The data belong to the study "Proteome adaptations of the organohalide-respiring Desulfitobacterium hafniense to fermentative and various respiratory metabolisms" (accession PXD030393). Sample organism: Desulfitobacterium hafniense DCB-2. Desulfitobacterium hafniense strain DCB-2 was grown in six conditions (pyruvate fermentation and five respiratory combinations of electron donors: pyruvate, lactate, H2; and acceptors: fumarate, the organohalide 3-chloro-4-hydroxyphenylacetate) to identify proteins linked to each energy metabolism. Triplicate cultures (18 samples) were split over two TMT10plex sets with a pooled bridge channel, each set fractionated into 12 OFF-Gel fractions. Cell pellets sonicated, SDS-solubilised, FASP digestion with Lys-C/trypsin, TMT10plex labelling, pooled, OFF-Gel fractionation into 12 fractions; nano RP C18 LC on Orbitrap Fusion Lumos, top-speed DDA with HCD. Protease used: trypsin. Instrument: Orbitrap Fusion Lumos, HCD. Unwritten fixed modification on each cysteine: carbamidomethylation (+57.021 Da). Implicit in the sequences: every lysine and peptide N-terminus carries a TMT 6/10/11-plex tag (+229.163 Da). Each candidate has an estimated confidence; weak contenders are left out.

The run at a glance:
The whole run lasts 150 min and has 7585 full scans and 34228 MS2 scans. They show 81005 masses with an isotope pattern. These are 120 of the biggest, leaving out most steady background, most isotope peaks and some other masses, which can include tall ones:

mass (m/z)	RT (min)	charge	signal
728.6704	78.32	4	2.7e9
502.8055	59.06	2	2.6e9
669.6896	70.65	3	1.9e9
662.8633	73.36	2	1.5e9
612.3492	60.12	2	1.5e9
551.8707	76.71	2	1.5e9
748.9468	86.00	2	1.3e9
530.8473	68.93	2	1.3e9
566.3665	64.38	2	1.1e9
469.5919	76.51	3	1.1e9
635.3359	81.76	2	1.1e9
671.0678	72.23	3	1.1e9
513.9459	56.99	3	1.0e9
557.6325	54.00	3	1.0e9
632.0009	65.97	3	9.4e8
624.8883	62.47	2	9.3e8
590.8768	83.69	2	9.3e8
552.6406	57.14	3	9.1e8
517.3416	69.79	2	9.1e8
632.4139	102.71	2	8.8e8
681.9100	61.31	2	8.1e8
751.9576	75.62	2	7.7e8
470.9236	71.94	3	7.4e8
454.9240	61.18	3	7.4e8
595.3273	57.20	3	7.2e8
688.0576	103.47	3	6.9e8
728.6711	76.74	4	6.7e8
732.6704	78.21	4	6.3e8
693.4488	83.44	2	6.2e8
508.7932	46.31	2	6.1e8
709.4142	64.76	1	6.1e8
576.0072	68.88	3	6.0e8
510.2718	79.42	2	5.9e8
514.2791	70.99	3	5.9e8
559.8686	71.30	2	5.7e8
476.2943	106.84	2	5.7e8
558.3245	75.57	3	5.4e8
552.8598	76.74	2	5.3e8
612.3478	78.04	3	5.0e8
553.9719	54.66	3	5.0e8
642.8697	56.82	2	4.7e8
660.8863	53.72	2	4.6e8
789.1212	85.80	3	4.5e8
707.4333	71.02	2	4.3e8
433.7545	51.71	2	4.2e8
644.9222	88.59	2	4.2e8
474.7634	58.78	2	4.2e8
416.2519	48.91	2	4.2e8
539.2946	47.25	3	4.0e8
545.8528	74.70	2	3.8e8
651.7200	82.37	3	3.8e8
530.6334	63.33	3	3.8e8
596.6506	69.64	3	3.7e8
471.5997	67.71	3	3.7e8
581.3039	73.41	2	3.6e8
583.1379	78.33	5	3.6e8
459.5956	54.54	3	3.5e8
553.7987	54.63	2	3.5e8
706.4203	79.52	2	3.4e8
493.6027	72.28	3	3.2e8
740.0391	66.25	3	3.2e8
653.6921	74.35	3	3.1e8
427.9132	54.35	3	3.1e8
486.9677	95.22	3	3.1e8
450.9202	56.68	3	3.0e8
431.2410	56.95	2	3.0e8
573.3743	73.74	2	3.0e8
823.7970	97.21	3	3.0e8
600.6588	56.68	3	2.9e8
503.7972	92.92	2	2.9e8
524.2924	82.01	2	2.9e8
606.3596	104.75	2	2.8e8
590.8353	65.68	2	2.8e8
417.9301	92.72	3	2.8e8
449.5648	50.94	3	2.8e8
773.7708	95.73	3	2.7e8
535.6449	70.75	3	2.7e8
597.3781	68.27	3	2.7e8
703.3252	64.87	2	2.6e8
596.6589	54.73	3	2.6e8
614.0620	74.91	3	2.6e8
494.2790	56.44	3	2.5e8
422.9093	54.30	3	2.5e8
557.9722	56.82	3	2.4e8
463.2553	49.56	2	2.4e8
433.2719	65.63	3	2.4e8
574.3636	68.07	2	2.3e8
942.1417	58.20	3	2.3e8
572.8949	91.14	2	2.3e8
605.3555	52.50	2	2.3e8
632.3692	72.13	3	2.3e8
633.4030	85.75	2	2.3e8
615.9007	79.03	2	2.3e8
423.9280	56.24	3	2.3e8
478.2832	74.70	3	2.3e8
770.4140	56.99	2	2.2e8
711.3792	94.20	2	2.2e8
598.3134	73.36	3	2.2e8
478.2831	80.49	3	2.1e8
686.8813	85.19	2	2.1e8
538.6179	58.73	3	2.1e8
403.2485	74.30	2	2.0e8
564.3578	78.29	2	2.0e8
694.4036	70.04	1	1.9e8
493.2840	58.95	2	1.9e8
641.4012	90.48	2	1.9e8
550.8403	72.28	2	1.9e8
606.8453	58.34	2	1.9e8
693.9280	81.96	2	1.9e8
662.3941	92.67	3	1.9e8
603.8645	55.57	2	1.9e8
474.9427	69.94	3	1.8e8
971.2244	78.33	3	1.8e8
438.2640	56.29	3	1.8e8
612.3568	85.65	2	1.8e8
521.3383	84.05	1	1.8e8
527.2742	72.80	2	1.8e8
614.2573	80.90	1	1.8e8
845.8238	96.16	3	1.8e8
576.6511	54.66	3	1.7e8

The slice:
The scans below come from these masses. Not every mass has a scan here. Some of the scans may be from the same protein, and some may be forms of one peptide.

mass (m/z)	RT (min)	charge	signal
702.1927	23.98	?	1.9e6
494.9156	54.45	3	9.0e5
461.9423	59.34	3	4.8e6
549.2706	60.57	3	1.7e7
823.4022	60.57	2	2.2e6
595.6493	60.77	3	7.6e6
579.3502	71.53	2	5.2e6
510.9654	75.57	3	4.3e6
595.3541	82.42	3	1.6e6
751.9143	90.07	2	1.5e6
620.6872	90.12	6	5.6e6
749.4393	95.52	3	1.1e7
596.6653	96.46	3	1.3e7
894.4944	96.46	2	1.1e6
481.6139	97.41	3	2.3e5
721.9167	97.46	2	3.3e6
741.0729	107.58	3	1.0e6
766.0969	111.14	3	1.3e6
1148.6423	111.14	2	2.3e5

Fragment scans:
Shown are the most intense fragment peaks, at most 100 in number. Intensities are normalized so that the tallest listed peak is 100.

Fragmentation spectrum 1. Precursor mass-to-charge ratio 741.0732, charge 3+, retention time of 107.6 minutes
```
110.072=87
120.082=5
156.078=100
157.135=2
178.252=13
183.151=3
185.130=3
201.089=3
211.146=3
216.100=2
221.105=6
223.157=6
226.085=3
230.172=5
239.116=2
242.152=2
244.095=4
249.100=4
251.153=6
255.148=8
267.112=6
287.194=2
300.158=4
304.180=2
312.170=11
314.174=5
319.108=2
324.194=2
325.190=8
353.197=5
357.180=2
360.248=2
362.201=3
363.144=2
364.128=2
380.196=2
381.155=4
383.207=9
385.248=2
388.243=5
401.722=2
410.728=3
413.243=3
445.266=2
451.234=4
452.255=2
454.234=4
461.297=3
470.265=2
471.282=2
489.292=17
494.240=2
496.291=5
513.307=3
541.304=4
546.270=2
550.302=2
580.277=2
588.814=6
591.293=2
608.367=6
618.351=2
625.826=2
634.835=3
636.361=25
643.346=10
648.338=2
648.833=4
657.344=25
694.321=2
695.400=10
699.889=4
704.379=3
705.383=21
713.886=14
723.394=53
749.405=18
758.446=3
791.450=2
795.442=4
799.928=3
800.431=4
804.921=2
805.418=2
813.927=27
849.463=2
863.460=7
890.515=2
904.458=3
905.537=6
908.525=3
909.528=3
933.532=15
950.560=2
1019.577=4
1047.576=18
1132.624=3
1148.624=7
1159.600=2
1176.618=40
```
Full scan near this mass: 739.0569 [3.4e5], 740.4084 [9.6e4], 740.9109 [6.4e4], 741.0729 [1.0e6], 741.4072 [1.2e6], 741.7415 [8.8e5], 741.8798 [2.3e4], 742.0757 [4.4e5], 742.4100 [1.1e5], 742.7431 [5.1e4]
Leading candidate: GTTFSPLNEHLAEVLAGVH
Estimated confidence: 0.99
From: tRNA uridine 5-carboxymethylaminomethyl modification enzyme MnmG (mnmG, B8G0L2)
Fragment ions: y(1) = 156.078; imm. H = 110.072; b(5) = 723.394; b(9) = 1176.618; b(13) 2+ = 813.927; b(4) = 636.361; b(10) 2+ = 657.344; b(5)-H2O = 705.383; b(12) 2+ = 749.405; b(8) = 1047.576; b(3) = 489.292; b(7) = 933.532; b(11) 2+ = 713.886; y(3) = 312.170; a(5) = 695.400; y(4) = 383.207; y(2) = 255.148; int(PLN) = 325.190; a(9) = 1148.624; b(14) 2+ = 863.460; a(7) = 905.537; a(4) = 608.367; int(EH) = 267.112; int(HL-CO) = 223.157; int(HL) = 251.153; y(5) = 496.291; intact tag = 230.172; imm. F = 120.082; int(LAE) = 314.174; b(2) = 388.243; int(PLNE) = 454.234; y(8) = 795.442; a(8) = 1019.577; int(EH-H2O) = 249.100; int(NE) = 244.095; int(EHLA) = 451.234; b(10)-NH3 2+ = 648.833; int(NEH) = 381.155; int(AEV) = 300.158; int(LA) = 185.130; int(LAEV) = 413.243; int(PL-CO) = 183.151; y(9) 13C = 909.528; int(PL) = 211.146; int(AE) = 201.089; a(3) = 461.297; int(NE-H2O) = 226.085; y(9) = 908.525; int(PLNEHL) = 704.379; b(10)-H2O 2+ = 648.338; int(LNEH) = 494.240; int(LAG) = 242.152; b(1) = 287.194; b(13)-NH3 2+ = 805.418; a(2) = 360.248; b(3)-H2O = 471.282; int(LNE) = 357.180; y(9)-H2O = 890.515; int(EHL) = 380.196; int(NEH-H2O) = 363.144; b(9)-NH3 = 1159.600; int(PLNEH) = 591.293; b(4)-H2O = 618.351; int(LA-CO) = 157.135; int(NE-CO) = 216.100; b(13)-H2O 2+ = 804.921; int(EH-CO) = 239.116

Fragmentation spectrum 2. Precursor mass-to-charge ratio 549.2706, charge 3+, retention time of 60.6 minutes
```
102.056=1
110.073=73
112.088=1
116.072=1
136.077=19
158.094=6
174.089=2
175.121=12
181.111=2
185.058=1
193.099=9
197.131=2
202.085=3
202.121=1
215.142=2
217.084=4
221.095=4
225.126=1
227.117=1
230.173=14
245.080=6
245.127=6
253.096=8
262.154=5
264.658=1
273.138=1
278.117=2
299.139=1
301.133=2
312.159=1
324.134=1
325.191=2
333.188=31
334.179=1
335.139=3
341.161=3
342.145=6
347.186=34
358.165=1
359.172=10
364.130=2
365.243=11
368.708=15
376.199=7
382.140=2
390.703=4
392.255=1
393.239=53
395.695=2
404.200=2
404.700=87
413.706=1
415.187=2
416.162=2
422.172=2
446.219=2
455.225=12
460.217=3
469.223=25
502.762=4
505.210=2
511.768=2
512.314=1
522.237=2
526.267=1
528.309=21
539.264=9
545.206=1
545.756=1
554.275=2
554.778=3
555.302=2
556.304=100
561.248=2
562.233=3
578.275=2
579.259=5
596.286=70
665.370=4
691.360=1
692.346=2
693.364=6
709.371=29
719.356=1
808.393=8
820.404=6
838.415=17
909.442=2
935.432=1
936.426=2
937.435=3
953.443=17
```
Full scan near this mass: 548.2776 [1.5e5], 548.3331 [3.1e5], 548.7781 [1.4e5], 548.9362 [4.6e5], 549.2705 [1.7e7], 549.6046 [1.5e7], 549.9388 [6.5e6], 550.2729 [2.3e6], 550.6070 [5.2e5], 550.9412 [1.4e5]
Leading candidate: YYHDEIGYNSR
Estimated confidence: 0.99
From: Glutamine--scyllo-inositol transaminase (Dhaf_4493, B8FWJ6)
Fragment ions: b(2) = 556.304; b(4) 2+ = 404.700; imm. H = 110.073; y(5) = 596.286; b(1) = 393.239; b(3) 2+ = 347.186; y(6) = 709.371; b(5) 2+ = 469.223; a(2) = 528.309; imm. Y = 136.077; y(7) = 838.415; y(8) = 953.443; intact tag = 230.173; y(1) = 175.121; a(1) = 365.243; y(3)-NH3 = 359.172; y(4) = 539.264; int(GY-CO) = 193.099; int(HD) = 253.096; b(4) = 808.393; y(3) = 376.199; y(2)-NH3 = 245.127; y(7)-H2O = 820.404; int(DE) = 245.080; y(1)-NH3 = 158.094; b(3) = 693.364; y(2) = 262.154; y(5)-NH3 = 579.259; a(3) = 665.370; int(GY) = 221.095; int(DE-CO) = 217.084; b(5) = 937.435; int(NS) = 202.085; b(5)-H2O 2+ = 460.217; int(GYN) = 335.139; b(7) 2+ 13C = 554.778; int(YN) = 278.117; b(7) 2+ = 554.275; y(5)-H2O = 578.275; int(HDE) = 382.140; int(HDE-H2O) = 364.130; b(4)-H2O 2+ = 395.695; int(YH) = 301.133; y(4)-NH3 = 522.237; y(6)-NH3 = 692.346; int(YHD) = 416.162; int(GYNS) = 422.172; a(5) = 909.442; int(DEIG) = 415.187; int(NS-CO) = 174.089; int(YH-CO) = 273.138; y(9) 2+ = 545.756; imm. R-NH3 = 112.088; y(8)-H2O = 935.432; y(6)-H2O = 691.360; int(IGY) = 334.179; int(DEI) = 358.165; int(YHDE) = 545.206; imm. E = 102.056

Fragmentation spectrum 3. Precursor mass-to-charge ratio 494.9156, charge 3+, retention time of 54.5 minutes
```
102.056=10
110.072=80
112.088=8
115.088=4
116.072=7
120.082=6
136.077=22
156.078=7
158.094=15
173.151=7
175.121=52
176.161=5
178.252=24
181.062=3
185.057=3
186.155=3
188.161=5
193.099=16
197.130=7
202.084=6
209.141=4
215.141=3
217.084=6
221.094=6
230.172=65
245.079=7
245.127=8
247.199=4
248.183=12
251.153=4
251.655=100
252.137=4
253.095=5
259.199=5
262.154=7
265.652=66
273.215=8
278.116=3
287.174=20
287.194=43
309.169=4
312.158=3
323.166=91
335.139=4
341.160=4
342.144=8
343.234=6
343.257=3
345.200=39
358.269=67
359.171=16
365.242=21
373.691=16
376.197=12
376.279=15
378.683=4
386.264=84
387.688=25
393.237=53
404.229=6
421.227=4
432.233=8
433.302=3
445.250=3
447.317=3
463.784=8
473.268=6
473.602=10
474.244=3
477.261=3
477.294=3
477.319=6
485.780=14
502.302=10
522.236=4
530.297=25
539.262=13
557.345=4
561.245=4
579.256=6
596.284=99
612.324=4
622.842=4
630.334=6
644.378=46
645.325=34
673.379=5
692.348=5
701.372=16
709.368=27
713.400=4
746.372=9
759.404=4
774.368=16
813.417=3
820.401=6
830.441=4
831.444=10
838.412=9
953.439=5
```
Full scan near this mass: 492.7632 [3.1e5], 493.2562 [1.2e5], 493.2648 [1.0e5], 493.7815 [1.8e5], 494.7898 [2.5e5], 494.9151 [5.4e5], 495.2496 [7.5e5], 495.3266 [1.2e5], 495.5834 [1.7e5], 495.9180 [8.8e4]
Against scan 2, this peptide measures about 163.06 Da lighter. Shared peaks include that scan's y(1), y(2), y(3), y(4), y(5), y(6), y(7) and y(8). Moved by the same mass, divided by the ion's charge: scan 2's b(3) to 530.297 (b(2) here), b(3) 2+ to 265.652 (b(2) 2+ here), b(4) to 645.325 (b(3) here), b(4) 2+ to 323.166 (b(3) 2+ here), b(5) to 774.368 (b(4) here).
Leading candidate: YHDEIGYNSR
Estimated confidence: 0.99
From: Glutamine--scyllo-inositol transaminase (Dhaf_4493, B8FWJ6)
Fragment ions: y(5) = 596.284; b(3) 2+ = 323.166; imm. H = 110.072; b(2) 2+ = 265.652; intact tag = 230.172; b(1) = 393.237; y(1) = 175.121; b(3) = 645.325; y(6) = 709.368; b(4) 2+ = 387.688; b(2) = 530.297; imm. Y = 136.077; a(1) = 365.242; y(3)-NH3 = 359.171; b(4) = 774.368; int(GY-CO) = 193.099; y(1)-NH3 = 158.094; y(4) = 539.262; y(3) = 376.197; a(2) = 502.302; imm. E = 102.056; y(7) = 838.412; a(4) = 746.372; y(2)-NH3 = 245.127; imm. R-NH3 = 112.088; y(2) = 262.154; int(DE) = 245.079; y(7)-H2O = 820.401; y(5)-NH3 = 579.256; int(DE-CO) = 217.084; int(GY) = 221.094; int(NS) = 202.084; int(HD) = 253.095; y(8) = 953.439; y(6)-NH3 = 692.348; b(4)-H2O 2+ = 378.683; int(GYN) = 335.139; y(4)-NH3 = 522.236; int(YN) = 278.116

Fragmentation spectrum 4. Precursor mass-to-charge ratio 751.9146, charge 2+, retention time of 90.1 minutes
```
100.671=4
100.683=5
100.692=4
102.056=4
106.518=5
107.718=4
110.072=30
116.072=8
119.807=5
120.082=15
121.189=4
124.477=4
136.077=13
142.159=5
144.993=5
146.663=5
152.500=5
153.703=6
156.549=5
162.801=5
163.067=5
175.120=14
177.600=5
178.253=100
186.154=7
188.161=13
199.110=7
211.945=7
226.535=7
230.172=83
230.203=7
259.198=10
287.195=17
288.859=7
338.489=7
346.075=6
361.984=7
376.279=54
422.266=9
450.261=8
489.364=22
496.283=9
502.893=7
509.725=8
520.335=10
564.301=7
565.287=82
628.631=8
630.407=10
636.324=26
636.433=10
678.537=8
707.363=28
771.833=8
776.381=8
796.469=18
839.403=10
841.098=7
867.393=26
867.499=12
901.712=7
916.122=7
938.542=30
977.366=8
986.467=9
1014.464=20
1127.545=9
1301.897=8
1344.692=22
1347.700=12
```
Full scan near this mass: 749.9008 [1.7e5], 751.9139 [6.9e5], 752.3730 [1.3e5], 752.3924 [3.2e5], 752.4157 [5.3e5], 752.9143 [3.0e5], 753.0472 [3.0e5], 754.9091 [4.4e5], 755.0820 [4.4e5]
Leading candidate: GYDAACFLK
Estimated confidence: 0.99
From: FAD-dependent pyridine nucleotide-disulphide oxidoreductase (Dhaf_0250, B8G0P9)
Fragment ions: intact tag = 230.172; b(3) = 565.287; y(1) = 376.279; y(6) = 938.542; b(5) = 707.363; b(6) = 867.393; b(4) = 636.324; y(2) = 489.364; b(7) = 1014.464; y(4) = 796.469; b(1) = 287.195; imm. F = 120.082; imm. Y = 136.077; y(5) = 867.499; a(6) = 839.403; a(1) = 259.198; y(3) = 636.433; a(2) = 422.266; a(7) = 986.467; b(8) = 1127.545; b(2) = 450.261

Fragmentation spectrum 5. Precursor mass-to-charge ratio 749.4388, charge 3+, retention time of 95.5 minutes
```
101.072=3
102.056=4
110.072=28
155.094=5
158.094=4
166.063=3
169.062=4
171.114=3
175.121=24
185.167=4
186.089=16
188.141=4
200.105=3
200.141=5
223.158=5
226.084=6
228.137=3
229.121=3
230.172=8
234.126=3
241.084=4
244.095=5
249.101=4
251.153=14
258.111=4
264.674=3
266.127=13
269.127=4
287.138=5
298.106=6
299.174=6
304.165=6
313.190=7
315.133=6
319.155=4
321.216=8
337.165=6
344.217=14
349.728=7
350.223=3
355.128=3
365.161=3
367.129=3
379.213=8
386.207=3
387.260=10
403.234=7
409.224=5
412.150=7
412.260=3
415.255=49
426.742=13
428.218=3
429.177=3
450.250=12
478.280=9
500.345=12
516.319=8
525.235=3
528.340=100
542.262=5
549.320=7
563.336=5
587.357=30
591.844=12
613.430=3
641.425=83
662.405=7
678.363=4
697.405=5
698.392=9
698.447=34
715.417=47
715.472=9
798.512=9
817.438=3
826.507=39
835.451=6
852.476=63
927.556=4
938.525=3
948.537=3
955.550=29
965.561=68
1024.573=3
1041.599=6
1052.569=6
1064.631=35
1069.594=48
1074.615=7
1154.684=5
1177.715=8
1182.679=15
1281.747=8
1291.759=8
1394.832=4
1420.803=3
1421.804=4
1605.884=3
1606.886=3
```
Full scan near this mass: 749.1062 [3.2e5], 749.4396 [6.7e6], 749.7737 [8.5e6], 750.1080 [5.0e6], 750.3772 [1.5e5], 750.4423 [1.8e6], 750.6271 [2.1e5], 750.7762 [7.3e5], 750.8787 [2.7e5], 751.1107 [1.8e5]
Leading candidate: NAILGQENLVLHQALVER
Estimated confidence: 0.99
From: tRNA uridine 5-carboxymethylaminomethyl modification enzyme MnmG (mnmG, B8G0L2)
Fragment ions: b(3) = 528.340; b(4) = 641.425; y(8) = 965.561; y(7) = 852.476; b(2) = 415.255; b(8) = 1069.594; y(6) = 715.417; b(6) = 826.507; y(9) = 1064.631; b(5) = 698.447; y(5) = 587.357; b(7) = 955.550; imm. H = 110.072; y(1) = 175.121; int(GQ) = 186.089; b(9) = 1182.679; b(1) = 344.217; int(LH) = 251.153; int(HQ) = 266.127; y(7) 2+ = 426.742; a(3) = 500.345; int(LHQA) = 450.250; a(2) = 387.260; int(VLHQ) = 478.280; a(6) = 798.512; y(6)-NH3 = 698.392; y(4) = 516.319; int(LHQ) = 379.213; b(10) = 1281.747; y(11) = 1291.759; intact tag = 230.172; y(10) = 1177.715; int(QAL) = 313.190; y(3) = 403.234; int(LGQ) = 299.174; b(8)-NH3 = 1052.569; int(HQA) = 337.165; int(EN-H2O) = 226.084; a(8) = 1041.599; int(GQE) = 315.133; y(7)-NH3 = 835.451; y(2) = 304.165; int(EN) = 244.095; a(9) = 1154.684; y(6)-H2O = 697.405; y(2)-NH3 = 287.138; int(NL-CO) = 200.141; int(LH-CO) = 223.158; int(QE) = 258.111; a(7) = 927.556; y(1)-NH3 = 158.094; imm. E = 102.056; y(12) 13C = 1421.804; b(11) = 1394.832; y(12) = 1420.803; y(8)-NH3 = 948.537; a(4) = 613.430; int(QA) = 200.105; imm. Q = 101.072; y(3)-NH3 = 386.207; int(VLH) = 350.223; int(GQEN) = 429.177; int(LGQE) = 428.218; int(VE) = 229.121; int(LG) = 171.114; y(14) 13C = 1606.886; int(NL) = 228.137; b(7)-NH3 = 938.525; int(ILGQ) = 412.260; y(14) = 1605.884

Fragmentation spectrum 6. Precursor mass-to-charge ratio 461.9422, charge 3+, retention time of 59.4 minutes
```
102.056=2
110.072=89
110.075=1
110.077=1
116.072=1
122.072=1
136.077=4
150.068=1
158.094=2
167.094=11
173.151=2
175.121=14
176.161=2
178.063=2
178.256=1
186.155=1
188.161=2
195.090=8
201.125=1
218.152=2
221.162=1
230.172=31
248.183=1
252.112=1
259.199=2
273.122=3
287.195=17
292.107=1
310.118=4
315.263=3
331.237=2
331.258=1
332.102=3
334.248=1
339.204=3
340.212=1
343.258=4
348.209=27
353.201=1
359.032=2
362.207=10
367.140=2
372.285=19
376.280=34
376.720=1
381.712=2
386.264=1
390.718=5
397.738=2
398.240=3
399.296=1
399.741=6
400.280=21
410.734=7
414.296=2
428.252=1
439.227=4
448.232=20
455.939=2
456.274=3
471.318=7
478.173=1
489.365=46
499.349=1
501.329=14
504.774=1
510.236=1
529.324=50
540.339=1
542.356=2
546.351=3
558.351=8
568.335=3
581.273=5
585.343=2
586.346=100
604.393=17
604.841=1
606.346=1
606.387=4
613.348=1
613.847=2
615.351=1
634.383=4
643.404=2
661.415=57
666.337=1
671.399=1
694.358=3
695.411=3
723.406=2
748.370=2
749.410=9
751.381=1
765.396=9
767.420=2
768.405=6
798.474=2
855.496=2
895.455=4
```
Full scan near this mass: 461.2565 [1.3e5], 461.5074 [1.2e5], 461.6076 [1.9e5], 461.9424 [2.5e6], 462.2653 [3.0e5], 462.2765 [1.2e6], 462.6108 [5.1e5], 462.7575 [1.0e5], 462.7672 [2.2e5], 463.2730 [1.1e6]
Leading candidate: GIEGHGDLK
Estimated confidence: 0.99
From: Altronate dehydratase (Dhaf_4418, B8FVM1)
Fragment ions: b(4) = 586.346; imm. H = 110.072; y(4) = 661.415; b(3) = 529.324; y(2) = 489.365; y(1) = 376.280; intact tag = 230.172; b(2) = 400.280; b(7) 2+ = 448.232; a(2) = 372.285; y(3) = 604.393; b(1) = 287.195; a(3) = 501.329; int(GH-CO) = 167.094; b(5) 2+ = 362.207; int(GH) = 195.090; a(4) = 558.351; y(5) 2+ = 399.741; b(6) 2+ = 390.718; b(7) = 895.455; int(HGD) = 310.118; b(7)-H2O 2+ = 439.227; a(5) = 695.411; b(4)-H2O = 568.335; y(4)-H2O = 643.404; int(GHGD) = 367.140; y(6) = 855.496; a(1) = 259.199; b(5) = 723.406; imm. E = 102.056; precursor-H2O 3+ = 455.939; y(5) = 798.474; b(6)-H2O 2+ = 381.712; y(6) 2+ = 428.252; b(8) 2+ = 504.774; int(GHG) = 252.112; b(5)-H2O 2+ = 353.201

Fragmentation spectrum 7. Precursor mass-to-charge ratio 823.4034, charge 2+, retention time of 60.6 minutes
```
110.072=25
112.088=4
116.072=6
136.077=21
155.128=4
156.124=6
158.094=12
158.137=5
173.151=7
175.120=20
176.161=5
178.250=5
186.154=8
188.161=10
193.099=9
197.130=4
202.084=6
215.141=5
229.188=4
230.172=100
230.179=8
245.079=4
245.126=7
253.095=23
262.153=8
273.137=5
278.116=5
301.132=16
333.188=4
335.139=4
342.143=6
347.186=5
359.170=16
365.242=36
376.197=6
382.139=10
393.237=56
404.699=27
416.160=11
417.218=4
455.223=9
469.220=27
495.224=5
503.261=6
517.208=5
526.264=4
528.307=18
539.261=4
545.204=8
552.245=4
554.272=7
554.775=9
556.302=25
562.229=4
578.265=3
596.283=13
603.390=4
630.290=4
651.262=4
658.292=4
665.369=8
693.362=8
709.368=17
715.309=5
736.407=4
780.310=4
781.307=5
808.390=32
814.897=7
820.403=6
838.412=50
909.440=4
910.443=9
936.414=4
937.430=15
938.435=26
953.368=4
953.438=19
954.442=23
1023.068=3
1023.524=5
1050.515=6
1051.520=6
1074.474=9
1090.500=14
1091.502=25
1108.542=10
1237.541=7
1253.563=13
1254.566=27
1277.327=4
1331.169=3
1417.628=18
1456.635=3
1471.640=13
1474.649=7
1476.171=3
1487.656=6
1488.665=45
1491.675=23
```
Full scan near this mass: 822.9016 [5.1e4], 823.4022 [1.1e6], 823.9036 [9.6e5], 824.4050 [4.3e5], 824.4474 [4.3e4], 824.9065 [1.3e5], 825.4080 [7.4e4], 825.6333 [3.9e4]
The same neutral mass as scan 2, at another charge and at about the same time. The peaks in common include that scan's y(1), y(2), y(3), y(4), y(5), y(6), y(7) and y(8).
Leading candidate: YYHDEIGYNSR
Estimated confidence: 0.99
From: Glutamine--scyllo-inositol transaminase (Dhaf_4493, B8FWJ6)
Fragment ions: intact tag = 230.172; b(1) = 393.237; y(7) = 838.412; a(1) = 365.242; b(4) = 808.390; b(5) 2+ = 469.220; b(2) = 556.302; imm. H = 110.072; int(HD) = 253.095; imm. Y = 136.077; y(1) = 175.120; y(8) = 953.438; a(2) = 528.307; y(6) = 709.368; y(3)-NH3 = 359.170; int(YH) = 301.132; b(5) = 937.430; y(9) = 1090.500; y(5) = 596.283; y(10) = 1253.563; y(1)-NH3 = 158.094; int(YHD) = 416.160; int(HDE) = 382.139; b(7) 2+ 13C = 554.775; a(3) = 665.369; int(YHDE) = 545.204; y(2) = 262.153; b(3) = 693.362; b(7) 2+ = 554.272; y(2)-NH3 = 245.126; y(3) = 376.197; b(6) 13C = 1051.520; int(NS) = 202.084; b(6) = 1050.515; y(7)-H2O = 820.403; int(HDEI) = 495.224; int(YH-CO) = 273.137; int(YN) = 278.116; y(4) = 539.261; imm. R-NH3 = 112.088; int(DE) = 245.079; y(8)-NH3 = 936.414; a(5) = 909.440; int(GYN) = 335.139

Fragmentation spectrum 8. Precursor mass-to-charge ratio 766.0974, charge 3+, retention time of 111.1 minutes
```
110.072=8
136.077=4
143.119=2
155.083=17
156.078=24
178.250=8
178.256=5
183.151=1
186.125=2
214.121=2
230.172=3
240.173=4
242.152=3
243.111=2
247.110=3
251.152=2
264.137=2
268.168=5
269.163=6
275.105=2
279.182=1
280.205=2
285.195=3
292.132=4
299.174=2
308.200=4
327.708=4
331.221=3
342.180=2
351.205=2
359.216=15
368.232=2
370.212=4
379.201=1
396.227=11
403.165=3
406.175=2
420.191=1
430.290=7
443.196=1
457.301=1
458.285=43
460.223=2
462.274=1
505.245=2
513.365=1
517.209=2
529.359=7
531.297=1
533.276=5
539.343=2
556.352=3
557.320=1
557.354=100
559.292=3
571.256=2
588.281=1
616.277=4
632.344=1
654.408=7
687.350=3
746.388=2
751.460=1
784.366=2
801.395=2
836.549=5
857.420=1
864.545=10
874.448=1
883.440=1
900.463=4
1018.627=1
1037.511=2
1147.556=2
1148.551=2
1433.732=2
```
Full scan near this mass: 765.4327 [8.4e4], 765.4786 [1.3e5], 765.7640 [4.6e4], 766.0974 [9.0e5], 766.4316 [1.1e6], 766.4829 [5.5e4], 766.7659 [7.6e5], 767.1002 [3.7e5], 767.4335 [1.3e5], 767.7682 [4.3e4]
Leading candidate: EVVPPIPGIQYQNVYTLH
Estimated confidence: 0.99
From: FAD-dependent pyridine nucleotide-disulphide oxidoreductase (Dhaf_0250, B8G0P9)
Fragment ions: b(3) = 557.354; b(2) = 458.285; y(1) = 156.078; int(PG) = 155.083; b(1) = 359.216; int(PGIQ) = 396.227; b(6) = 864.545; imm. H = 110.072; a(3) = 529.359; b(4) = 654.408; a(2) = 430.290; y(2) = 269.163; int(IPG) = 268.168; y(4) = 533.276; a(6) = 836.549; int(PPI) = 308.200; imm. Y = 136.077; int(QY) = 292.132; y(3) = 370.212; intact tag = 230.172; int(PGIQYQ) = 687.350; a(1) = 331.221; int(PGIQY) = 559.292; int(IQ) = 242.152; y(8) = 1037.511; int(YQNV) = 505.245; int(QN) = 243.111; int(NV-CO) = 186.125; y(6) = 746.388; int(QY-CO) = 264.137; b(3)-H2O = 539.343; int(QNV) = 342.180; int(NV) = 214.121; int(YQN) = 406.175; y(2)-H2O = 251.152; y(9)-NH3 = 1148.551; int(GIQ) = 299.174; y(9)-H2O = 1147.556; y(7) = 874.448; b(5) = 751.460; int(QYQ) = 420.191; y(7)-NH3 = 857.420; y(5) = 632.344; b(8) = 1018.627; int(PPIPG) = 462.274

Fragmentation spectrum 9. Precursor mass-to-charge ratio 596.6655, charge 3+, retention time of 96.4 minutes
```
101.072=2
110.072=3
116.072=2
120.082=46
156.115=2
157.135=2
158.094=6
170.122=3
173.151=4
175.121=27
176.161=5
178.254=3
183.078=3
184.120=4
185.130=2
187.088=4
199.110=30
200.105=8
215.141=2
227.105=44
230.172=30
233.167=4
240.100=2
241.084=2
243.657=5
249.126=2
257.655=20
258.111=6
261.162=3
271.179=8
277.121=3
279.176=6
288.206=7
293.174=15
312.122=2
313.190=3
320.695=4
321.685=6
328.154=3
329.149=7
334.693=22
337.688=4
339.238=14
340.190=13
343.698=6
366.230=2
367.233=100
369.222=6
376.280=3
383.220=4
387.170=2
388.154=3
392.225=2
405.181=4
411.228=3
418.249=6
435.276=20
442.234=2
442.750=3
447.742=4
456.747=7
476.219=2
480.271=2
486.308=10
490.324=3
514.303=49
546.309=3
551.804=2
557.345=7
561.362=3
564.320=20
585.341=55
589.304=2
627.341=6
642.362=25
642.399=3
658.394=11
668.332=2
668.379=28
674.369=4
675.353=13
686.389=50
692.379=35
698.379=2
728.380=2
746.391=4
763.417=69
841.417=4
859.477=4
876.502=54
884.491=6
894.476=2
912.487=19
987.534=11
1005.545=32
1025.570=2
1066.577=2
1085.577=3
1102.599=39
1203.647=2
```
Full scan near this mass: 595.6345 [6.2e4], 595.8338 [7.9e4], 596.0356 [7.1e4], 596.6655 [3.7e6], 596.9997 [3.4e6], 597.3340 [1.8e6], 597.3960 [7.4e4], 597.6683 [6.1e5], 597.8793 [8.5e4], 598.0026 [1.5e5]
Leading candidate: HFATPELAQEFLR
Estimated confidence: 0.99
From: Altronate dehydratase (Dhaf_4418, B8FVM1)
Fragment ions: b(1) = 367.233; y(6) = 763.417; b(3) = 585.341; y(7) = 876.502; b(4) = 686.389; b(2) = 514.303; imm. F = 120.082; int(PE) = 227.105; y(9) = 1102.599; y(5) = 692.379; y(8) = 1005.545; int(TP) = 199.110; intact tag = 230.172; b(4)-H2O = 668.379; y(1) = 175.121; b(4)-H2O 2+ = 334.693; y(3) = 435.276; b(2) 2+ = 257.655; y(4) = 564.320; b(6) = 912.487; b(3) 2+ = 293.174; a(1) = 339.238; int(PEL) = 340.190; y(5)-NH3 = 675.353; a(4) = 658.394; y(8)-H2O = 987.534; a(2) = 486.308; int(AQ) = 200.105; y(2)-NH3 = 271.179; int(AQE) = 329.149; a(3) = 557.345; y(2) = 288.206; b(6) 2+ = 456.747; b(4) 2+ = 343.698; y(3)-NH3 = 418.249; a(6) = 884.491; int(QE) = 258.111; y(1)-NH3 = 158.094; y(5)-H2O 2+ = 337.688; b(5)-H2O 2+ = 383.220; b(1) 2+ = 184.120; b(6)-H2O 2+ = 447.742; int(QEF) = 405.181; y(5)-H2O = 674.369; int(FL-CO) = 233.167; y(7)-NH3 = 859.477; y(6)-NH3 = 746.391; y(9)-NH3 = 1085.577; y(4)-H2O = 546.309; int(TPE) = 328.154; int(PELA) = 411.228; int(LAQ) = 313.190; int(EF) = 277.121; int(FL) = 261.162; imm. H = 110.072; int(LA-CO) = 157.135; int(EF-CO) = 249.126; b(5) 2+ = 392.225; int(ELAQ) = 442.234; int(LA) = 185.130; b(6)-H2O = 894.476; imm. Q = 101.072; int(QEF-H2O) = 387.170; y(9) 2+ = 551.804; b(7) = 1025.570; int(PELAQE) = 668.332; int(QE-H2O) = 240.100; int(AQEF) = 476.219; y(10) = 1203.647

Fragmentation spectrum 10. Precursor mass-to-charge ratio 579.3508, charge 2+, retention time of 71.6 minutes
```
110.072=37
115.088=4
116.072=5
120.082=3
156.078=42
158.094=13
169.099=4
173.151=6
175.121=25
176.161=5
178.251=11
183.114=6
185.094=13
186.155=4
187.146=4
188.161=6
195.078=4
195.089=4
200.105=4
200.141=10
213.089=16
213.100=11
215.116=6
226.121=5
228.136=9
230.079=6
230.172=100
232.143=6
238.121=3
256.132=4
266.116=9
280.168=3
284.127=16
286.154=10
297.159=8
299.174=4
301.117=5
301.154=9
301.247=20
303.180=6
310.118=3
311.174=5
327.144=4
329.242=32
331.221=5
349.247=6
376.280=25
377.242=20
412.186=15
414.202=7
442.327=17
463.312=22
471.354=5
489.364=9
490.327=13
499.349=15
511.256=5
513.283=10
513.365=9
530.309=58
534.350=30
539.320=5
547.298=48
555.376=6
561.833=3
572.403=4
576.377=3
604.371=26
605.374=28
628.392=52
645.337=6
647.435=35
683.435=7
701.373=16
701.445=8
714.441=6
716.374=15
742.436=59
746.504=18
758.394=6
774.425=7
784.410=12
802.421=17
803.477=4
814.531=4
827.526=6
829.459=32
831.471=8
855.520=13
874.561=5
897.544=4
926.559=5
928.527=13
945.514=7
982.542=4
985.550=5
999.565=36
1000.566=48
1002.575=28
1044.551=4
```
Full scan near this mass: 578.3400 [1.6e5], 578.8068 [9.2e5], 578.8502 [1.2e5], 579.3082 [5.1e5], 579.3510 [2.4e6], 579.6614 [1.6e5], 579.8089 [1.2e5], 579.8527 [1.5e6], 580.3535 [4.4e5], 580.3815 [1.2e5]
Leading candidate: VIADNIAGR
Estimated confidence: 0.99
From: FAD-dependent pyridine nucleotide-disulphide oxidoreductase (Dhaf_0250, B8G0P9)
Fragment ions: intact tag = 230.172; b(5) = 742.436; y(5) = 530.309; b(4) = 628.392; y(8) = 829.459; b(1) = 329.242; y(1) = 175.121; a(1) = 301.247; b(2) = 442.327; y(7) = 716.374; y(1)-NH3 = 158.094; b(6) = 855.520; y(5)-NH3 = 513.283; y(3)-NH3 = 286.154; b(3) = 513.365; int(IADN) = 414.202; y(2)-NH3 = 215.116; y(6) = 645.337; a(6) = 827.526; a(5) = 714.441; y(3) = 303.180; y(2) = 232.143; b(7) = 926.559; int(ADN) = 301.117; int(NIA) = 299.174

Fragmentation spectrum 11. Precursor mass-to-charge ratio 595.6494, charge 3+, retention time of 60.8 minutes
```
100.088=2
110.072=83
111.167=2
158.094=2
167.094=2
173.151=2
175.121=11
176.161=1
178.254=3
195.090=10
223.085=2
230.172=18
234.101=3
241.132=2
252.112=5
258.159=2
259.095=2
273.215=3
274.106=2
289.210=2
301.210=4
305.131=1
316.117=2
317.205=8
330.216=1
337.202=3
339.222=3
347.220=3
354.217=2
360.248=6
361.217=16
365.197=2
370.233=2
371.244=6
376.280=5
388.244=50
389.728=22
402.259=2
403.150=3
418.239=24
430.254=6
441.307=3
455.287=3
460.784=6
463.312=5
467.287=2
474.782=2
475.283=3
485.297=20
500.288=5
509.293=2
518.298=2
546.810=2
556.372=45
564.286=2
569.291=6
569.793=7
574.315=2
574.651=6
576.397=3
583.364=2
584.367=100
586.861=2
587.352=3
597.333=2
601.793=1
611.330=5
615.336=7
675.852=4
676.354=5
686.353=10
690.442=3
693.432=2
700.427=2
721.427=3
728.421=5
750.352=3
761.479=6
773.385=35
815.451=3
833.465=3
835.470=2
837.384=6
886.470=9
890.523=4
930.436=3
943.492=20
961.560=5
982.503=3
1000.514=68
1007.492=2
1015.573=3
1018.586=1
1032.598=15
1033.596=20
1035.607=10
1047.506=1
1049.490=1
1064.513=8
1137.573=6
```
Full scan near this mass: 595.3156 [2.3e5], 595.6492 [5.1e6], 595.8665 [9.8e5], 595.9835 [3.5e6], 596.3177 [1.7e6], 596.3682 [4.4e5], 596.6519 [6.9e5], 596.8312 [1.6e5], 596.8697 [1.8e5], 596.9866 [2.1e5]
Leading candidate: SAPVHGGISGEELM[Oxidation]R
Estimated confidence: 0.99
From: tRNA uridine 5-carboxymethylaminomethyl modification enzyme MnmG (mnmG, B8G0L2)
Fragment ions: b(4) = 584.367; imm. H = 110.072; y(10)-CH4SO = 1000.514; b(2) = 388.244; a(4) = 556.372; y(7)-CH4SO = 773.385; b(7) 2+ = 418.239; b(6) 2+ = 389.728; y(9)-CH4SO = 943.492; b(3) = 485.297; intact tag = 230.172; b(5) 2+ = 361.217; y(1) = 175.121; y(6)-CH4SO = 686.353; int(HG) = 195.090; y(8)-CH4SO = 886.470; b(1) = 317.205; y(10) = 1064.513; y(7) = 837.384; y(11)-CH4SO = 1137.573; a(2) = 360.248; y(3)-CH4SO = 371.244; int(HGG) = 252.112; y(4)-CH4SO = 500.288; b(11) 2+ = 611.330; b(12) 2+ 13C = 676.354; b(12) 2+ = 675.852; int(SGEE) = 403.150; y(6) = 750.352; b(8) 2+ 13C = 475.283; b(5) = 721.427; b(8) 2+ = 474.782; b(3)-H2O = 467.287; y(1)-NH3 = 158.094; b(9)-H2O 2+ = 509.293; y(2)-CH4SO = 258.159; int(SGE) = 274.106; y(9) = 1007.492; int(HG-CO) = 167.094; a(5) = 693.432; b(2)-H2O = 370.233; int(GEE) = 316.117; int(EE) = 259.095; a(1) = 289.210; int(HGGI) = 365.197; y(4) = 564.286; b(9) 2+ = 518.298; b(10) 2+ = 546.810; precursor-CH4SO 3+ = 574.315; b(7) = 835.470; y(2)-NH3 = 305.131

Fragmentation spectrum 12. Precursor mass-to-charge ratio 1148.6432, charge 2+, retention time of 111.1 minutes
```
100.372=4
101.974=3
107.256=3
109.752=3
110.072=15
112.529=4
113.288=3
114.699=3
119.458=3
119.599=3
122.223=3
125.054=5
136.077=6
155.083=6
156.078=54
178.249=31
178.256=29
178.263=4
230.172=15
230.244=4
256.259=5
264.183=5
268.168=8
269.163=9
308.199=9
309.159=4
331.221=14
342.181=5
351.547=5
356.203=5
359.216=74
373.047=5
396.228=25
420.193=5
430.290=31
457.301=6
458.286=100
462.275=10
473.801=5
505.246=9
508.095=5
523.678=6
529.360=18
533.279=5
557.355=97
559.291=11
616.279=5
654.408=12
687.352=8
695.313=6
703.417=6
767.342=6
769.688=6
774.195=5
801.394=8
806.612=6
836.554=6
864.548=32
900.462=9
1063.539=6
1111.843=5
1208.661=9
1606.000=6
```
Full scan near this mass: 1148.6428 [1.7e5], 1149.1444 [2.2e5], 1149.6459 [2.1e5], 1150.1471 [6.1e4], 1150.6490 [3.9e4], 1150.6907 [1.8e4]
The same neutral mass as scan 8, at another charge and at about the same time. Shared peaks include that scan's b(1), b(2), b(3), b(4), b(6), y(1), y(2) and y(4).
Leading candidate: EVVPPIPGIQYQNVYTLH
Estimated confidence: 0.80
From: FAD-dependent pyridine nucleotide-disulphide oxidoreductase (Dhaf_0250, B8G0P9), if the peptide is right
Fragment ions: b(2) = 458.286; b(3) = 557.355; b(1) = 359.216; y(1) = 156.078; b(6) = 864.548; a(2) = 430.290; int(PGIQ) = 396.228; a(3) = 529.360; intact tag = 230.172; imm. H = 110.072; a(1) = 331.221; b(4) = 654.408; int(PGIQY) = 559.291; int(PPIPG) = 462.275; y(2) = 269.163; int(YQNV) = 505.246; int(PPI) = 308.199; int(IPG) = 268.168; int(PGIQYQ) = 687.352; int(PG) = 155.083; a(6) = 836.554; imm. Y = 136.077; int(QNV) = 342.181; y(4) = 533.279; int(QYQ) = 420.193

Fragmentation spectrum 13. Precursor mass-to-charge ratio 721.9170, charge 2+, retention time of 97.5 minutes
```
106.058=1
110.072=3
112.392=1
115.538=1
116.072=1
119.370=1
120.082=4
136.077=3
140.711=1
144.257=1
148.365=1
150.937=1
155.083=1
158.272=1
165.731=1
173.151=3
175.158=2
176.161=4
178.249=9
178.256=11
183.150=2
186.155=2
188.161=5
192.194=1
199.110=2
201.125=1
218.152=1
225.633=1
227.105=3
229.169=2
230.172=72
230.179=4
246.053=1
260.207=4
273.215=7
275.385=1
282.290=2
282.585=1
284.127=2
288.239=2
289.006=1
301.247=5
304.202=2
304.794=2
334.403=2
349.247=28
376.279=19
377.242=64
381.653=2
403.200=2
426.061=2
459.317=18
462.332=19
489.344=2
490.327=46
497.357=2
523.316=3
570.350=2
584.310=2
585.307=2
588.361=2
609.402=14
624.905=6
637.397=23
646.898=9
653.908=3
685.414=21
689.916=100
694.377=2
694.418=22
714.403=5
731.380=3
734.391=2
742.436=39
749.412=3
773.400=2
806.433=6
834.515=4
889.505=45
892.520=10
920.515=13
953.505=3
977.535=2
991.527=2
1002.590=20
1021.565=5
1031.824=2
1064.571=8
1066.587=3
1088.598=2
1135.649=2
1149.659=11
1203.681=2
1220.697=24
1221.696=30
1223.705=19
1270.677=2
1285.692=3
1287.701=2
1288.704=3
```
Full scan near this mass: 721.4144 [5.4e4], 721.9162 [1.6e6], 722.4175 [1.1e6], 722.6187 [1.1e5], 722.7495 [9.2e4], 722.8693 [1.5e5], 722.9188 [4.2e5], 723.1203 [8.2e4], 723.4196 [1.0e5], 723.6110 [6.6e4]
Leading candidate: FIFGPEM[Oxidation]K
Estimated confidence: 0.99
From: Glutamine--scyllo-inositol transaminase (Dhaf_4493, B8FWJ6)
Fragment ions: precursor-CH4SO 2+ = 689.916; intact tag = 230.172; b(1) = 377.242; b(2) = 490.327; y(6)-CH4SO = 889.505; y(5)-CH4SO = 742.436; a(1) = 349.247; b(3) = 637.397; b(4) = 694.418; y(4)-CH4SO = 685.414; y(7)-CH4SO = 1002.590; a(2) = 462.332; y(1) = 376.279; y(2)-CH4SO = 459.317; a(3) = 609.402; b(6) = 920.515; a(6) = 892.520; y(5) = 806.433; imm. F = 120.082; y(6) = 953.505; y(7) = 1066.587; y(2) = 523.316; y(4) = 749.412; y(3)-CH4SO = 588.361; int(GPE) = 284.127

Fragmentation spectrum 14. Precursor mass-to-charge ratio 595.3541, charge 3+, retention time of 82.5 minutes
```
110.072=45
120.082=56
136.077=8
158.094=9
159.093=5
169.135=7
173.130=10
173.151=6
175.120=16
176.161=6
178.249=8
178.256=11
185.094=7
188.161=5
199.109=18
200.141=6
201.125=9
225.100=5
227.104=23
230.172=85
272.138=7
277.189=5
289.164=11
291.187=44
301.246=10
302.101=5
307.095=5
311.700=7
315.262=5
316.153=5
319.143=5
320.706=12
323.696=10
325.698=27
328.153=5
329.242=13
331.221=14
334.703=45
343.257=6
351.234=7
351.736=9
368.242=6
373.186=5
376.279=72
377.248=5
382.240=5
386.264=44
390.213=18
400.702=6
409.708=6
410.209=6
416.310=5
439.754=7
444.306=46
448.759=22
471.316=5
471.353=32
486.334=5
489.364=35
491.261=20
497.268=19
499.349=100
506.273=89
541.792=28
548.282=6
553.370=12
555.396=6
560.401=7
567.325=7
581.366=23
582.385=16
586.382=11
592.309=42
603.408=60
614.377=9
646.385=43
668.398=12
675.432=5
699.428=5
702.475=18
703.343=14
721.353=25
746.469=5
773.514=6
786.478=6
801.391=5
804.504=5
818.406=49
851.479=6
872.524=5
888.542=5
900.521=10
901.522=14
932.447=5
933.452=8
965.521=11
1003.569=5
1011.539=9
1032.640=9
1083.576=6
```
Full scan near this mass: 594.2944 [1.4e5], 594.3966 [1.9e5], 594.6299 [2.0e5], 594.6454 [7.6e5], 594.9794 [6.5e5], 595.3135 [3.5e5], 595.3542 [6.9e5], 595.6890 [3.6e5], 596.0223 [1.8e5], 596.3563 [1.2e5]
Leading candidate: TLHSLDDAVNIK
Estimated confidence: 0.99
From: FAD-dependent pyridine nucleotide-disulphide oxidoreductase (Dhaf_0250, B8G0P9)
Fragment ions: b(7) 2+ = 506.273; intact tag = 230.172; y(1) = 376.279; y(3) = 603.408; b(2) = 444.306; imm. H = 110.072; b(4) 2+ = 334.703; b(3) 2+ = 291.187; y(2) = 489.364; y(2)-H2O = 471.353; b(8) 2+ = 541.792; b(4)-H2O 2+ = 325.698; b(3) = 581.366; b(6) 2+ = 448.759; b(7)-H2O 2+ = 497.268; y(4) = 702.475; b(1) = 331.221; b(4) = 668.398; a(3) = 553.370; y(3)-NH3 = 586.382; b(7) = 1011.539; b(6)-H2O 2+ = 439.754; y(5) = 773.514; int(SLD) = 316.153; b(5)-H2O 2+ = 382.240; int(DDA) = 302.101; y(7) = 1003.569; a(2) = 416.310; y(6) = 888.542

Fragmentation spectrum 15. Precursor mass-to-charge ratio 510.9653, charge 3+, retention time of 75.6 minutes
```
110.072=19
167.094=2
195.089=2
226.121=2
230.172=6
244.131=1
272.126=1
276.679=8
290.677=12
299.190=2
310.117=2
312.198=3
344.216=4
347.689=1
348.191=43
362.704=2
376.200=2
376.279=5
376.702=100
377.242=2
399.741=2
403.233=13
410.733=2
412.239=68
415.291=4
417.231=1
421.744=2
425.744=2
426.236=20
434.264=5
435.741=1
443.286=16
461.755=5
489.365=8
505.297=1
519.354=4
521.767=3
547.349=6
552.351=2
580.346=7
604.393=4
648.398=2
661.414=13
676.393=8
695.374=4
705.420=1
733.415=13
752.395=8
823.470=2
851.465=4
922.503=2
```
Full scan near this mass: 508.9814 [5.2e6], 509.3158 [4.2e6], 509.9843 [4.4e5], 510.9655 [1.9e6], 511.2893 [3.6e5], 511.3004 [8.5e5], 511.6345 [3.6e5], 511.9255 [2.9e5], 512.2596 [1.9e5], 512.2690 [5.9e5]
Compared with scan 6, this peptide measures about 147.07 Da heavier. The peaks in common include scan 6's y(1), y(2), y(3), y(4) and y(5) 2+. Shifted by that mass, divided by the ion's charge: that scan's b(1) to 434.264 (b(2) here), b(2) to 547.349 (b(3) here), b(3) to 676.393 (b(4) here), b(4) to 733.415 (b(5) here), b(5) 2+ to 435.741 (b(6) 2+ here).
Leading candidate: FGIEGHGDLK
Estimated confidence: 0.99
From: Altronate dehydratase (Dhaf_4418, B8FVM1)
Fragment ions: imm. H = 110.072; b(5) = 733.415; y(4) = 661.414; b(4) = 676.393; y(2) = 489.365; intact tag = 230.172; b(3) = 547.349; y(1) = 376.279; b(2) = 434.264; a(3) = 519.354; y(3) = 604.393; b(8) 2+ = 521.767; a(4) = 648.398; y(5) 2+ = 399.741; b(1) = 377.242; int(HGD) = 310.117; a(5) = 705.420; b(6) 2+ = 435.741

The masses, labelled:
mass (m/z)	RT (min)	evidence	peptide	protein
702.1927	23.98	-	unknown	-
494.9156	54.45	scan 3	YHDEIGYNSR	Glutamine--scyllo-inositol transaminase (B8FWJ6)
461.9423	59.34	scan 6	GIEGHGDLK	Altronate dehydratase (B8FVM1)
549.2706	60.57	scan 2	YYHDEIGYNSR	Glutamine--scyllo-inositol transaminase (B8FWJ6)
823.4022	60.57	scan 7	YYHDEIGYNSR	Glutamine--scyllo-inositol transaminase (B8FWJ6)
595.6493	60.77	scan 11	SAPVHGGISGEELM[Oxidation]R	mnmG
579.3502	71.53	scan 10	VIADNIAGR	FAD-dependent pyridine nucleotide-disulphide oxidoreductase (B8G0P9)
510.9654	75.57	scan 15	FGIEGHGDLK	Altronate dehydratase (B8FVM1)
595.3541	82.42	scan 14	TLHSLDDAVNIK	FAD-dependent pyridine nucleotide-disulphide oxidoreductase (B8G0P9)
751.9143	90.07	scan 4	GYDAACFLK	FAD-dependent pyridine nucleotide-disulphide oxidoreductase (B8G0P9)
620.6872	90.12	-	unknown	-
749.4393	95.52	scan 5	NAILGQENLVLHQALVER	mnmG
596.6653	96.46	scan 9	HFATPELAQEFLR	Altronate dehydratase (B8FVM1)
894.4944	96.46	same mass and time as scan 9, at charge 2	HFATPELAQEFLR	Altronate dehydratase (B8FVM1)
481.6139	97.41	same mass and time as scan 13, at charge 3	FIFGPEM[Oxidation]K	Glutamine--scyllo-inositol transaminase (B8FWJ6)
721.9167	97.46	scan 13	FIFGPEM[Oxidation]K	Glutamine--scyllo-inositol transaminase (B8FWJ6)
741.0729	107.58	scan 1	GTTFSPLNEHLAEVLAGVH	mnmG
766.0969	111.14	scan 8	EVVPPIPGIQYQNVYTLH	FAD-dependent pyridine nucleotide-disulphide oxidoreductase (B8G0P9)
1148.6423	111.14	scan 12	EVVPPIPGIQYQNVYTLH (uncertain)	FAD-dependent pyridine nucleotide-disulphide oxidoreductase (B8G0P9), if the peptide is right

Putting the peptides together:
- Scans 1, 5 and 11: 3 peptides of tRNA uridine 5-carboxymethylaminomethyl modification enzyme MnmG (mnmG, B8G0L2). These scans cover residues 111-128 and 488-521 of its 637 residues.
- Scans 2, 3, 7 and 13: 3 peptides of Glutamine--scyllo-inositol transaminase (Dhaf_4493, B8FWJ6). These scans cover residues 32-39 and 220-230 of its 370 residues.
- Scans 4, 8, 10 and 14: 4 peptides of FAD-dependent pyridine nucleotide-disulphide oxidoreductase (Dhaf_0250, B8G0P9). These scans cover residues 122-148, 318-326 and 530-538 of its 564 residues. Scan 12 may belong here too.
- Scans 6, 9 and 15: 3 peptides of Altronate dehydratase (Dhaf_4418, B8FVM1). These scans cover residues 106-115 and 197-209 of its 384 residues.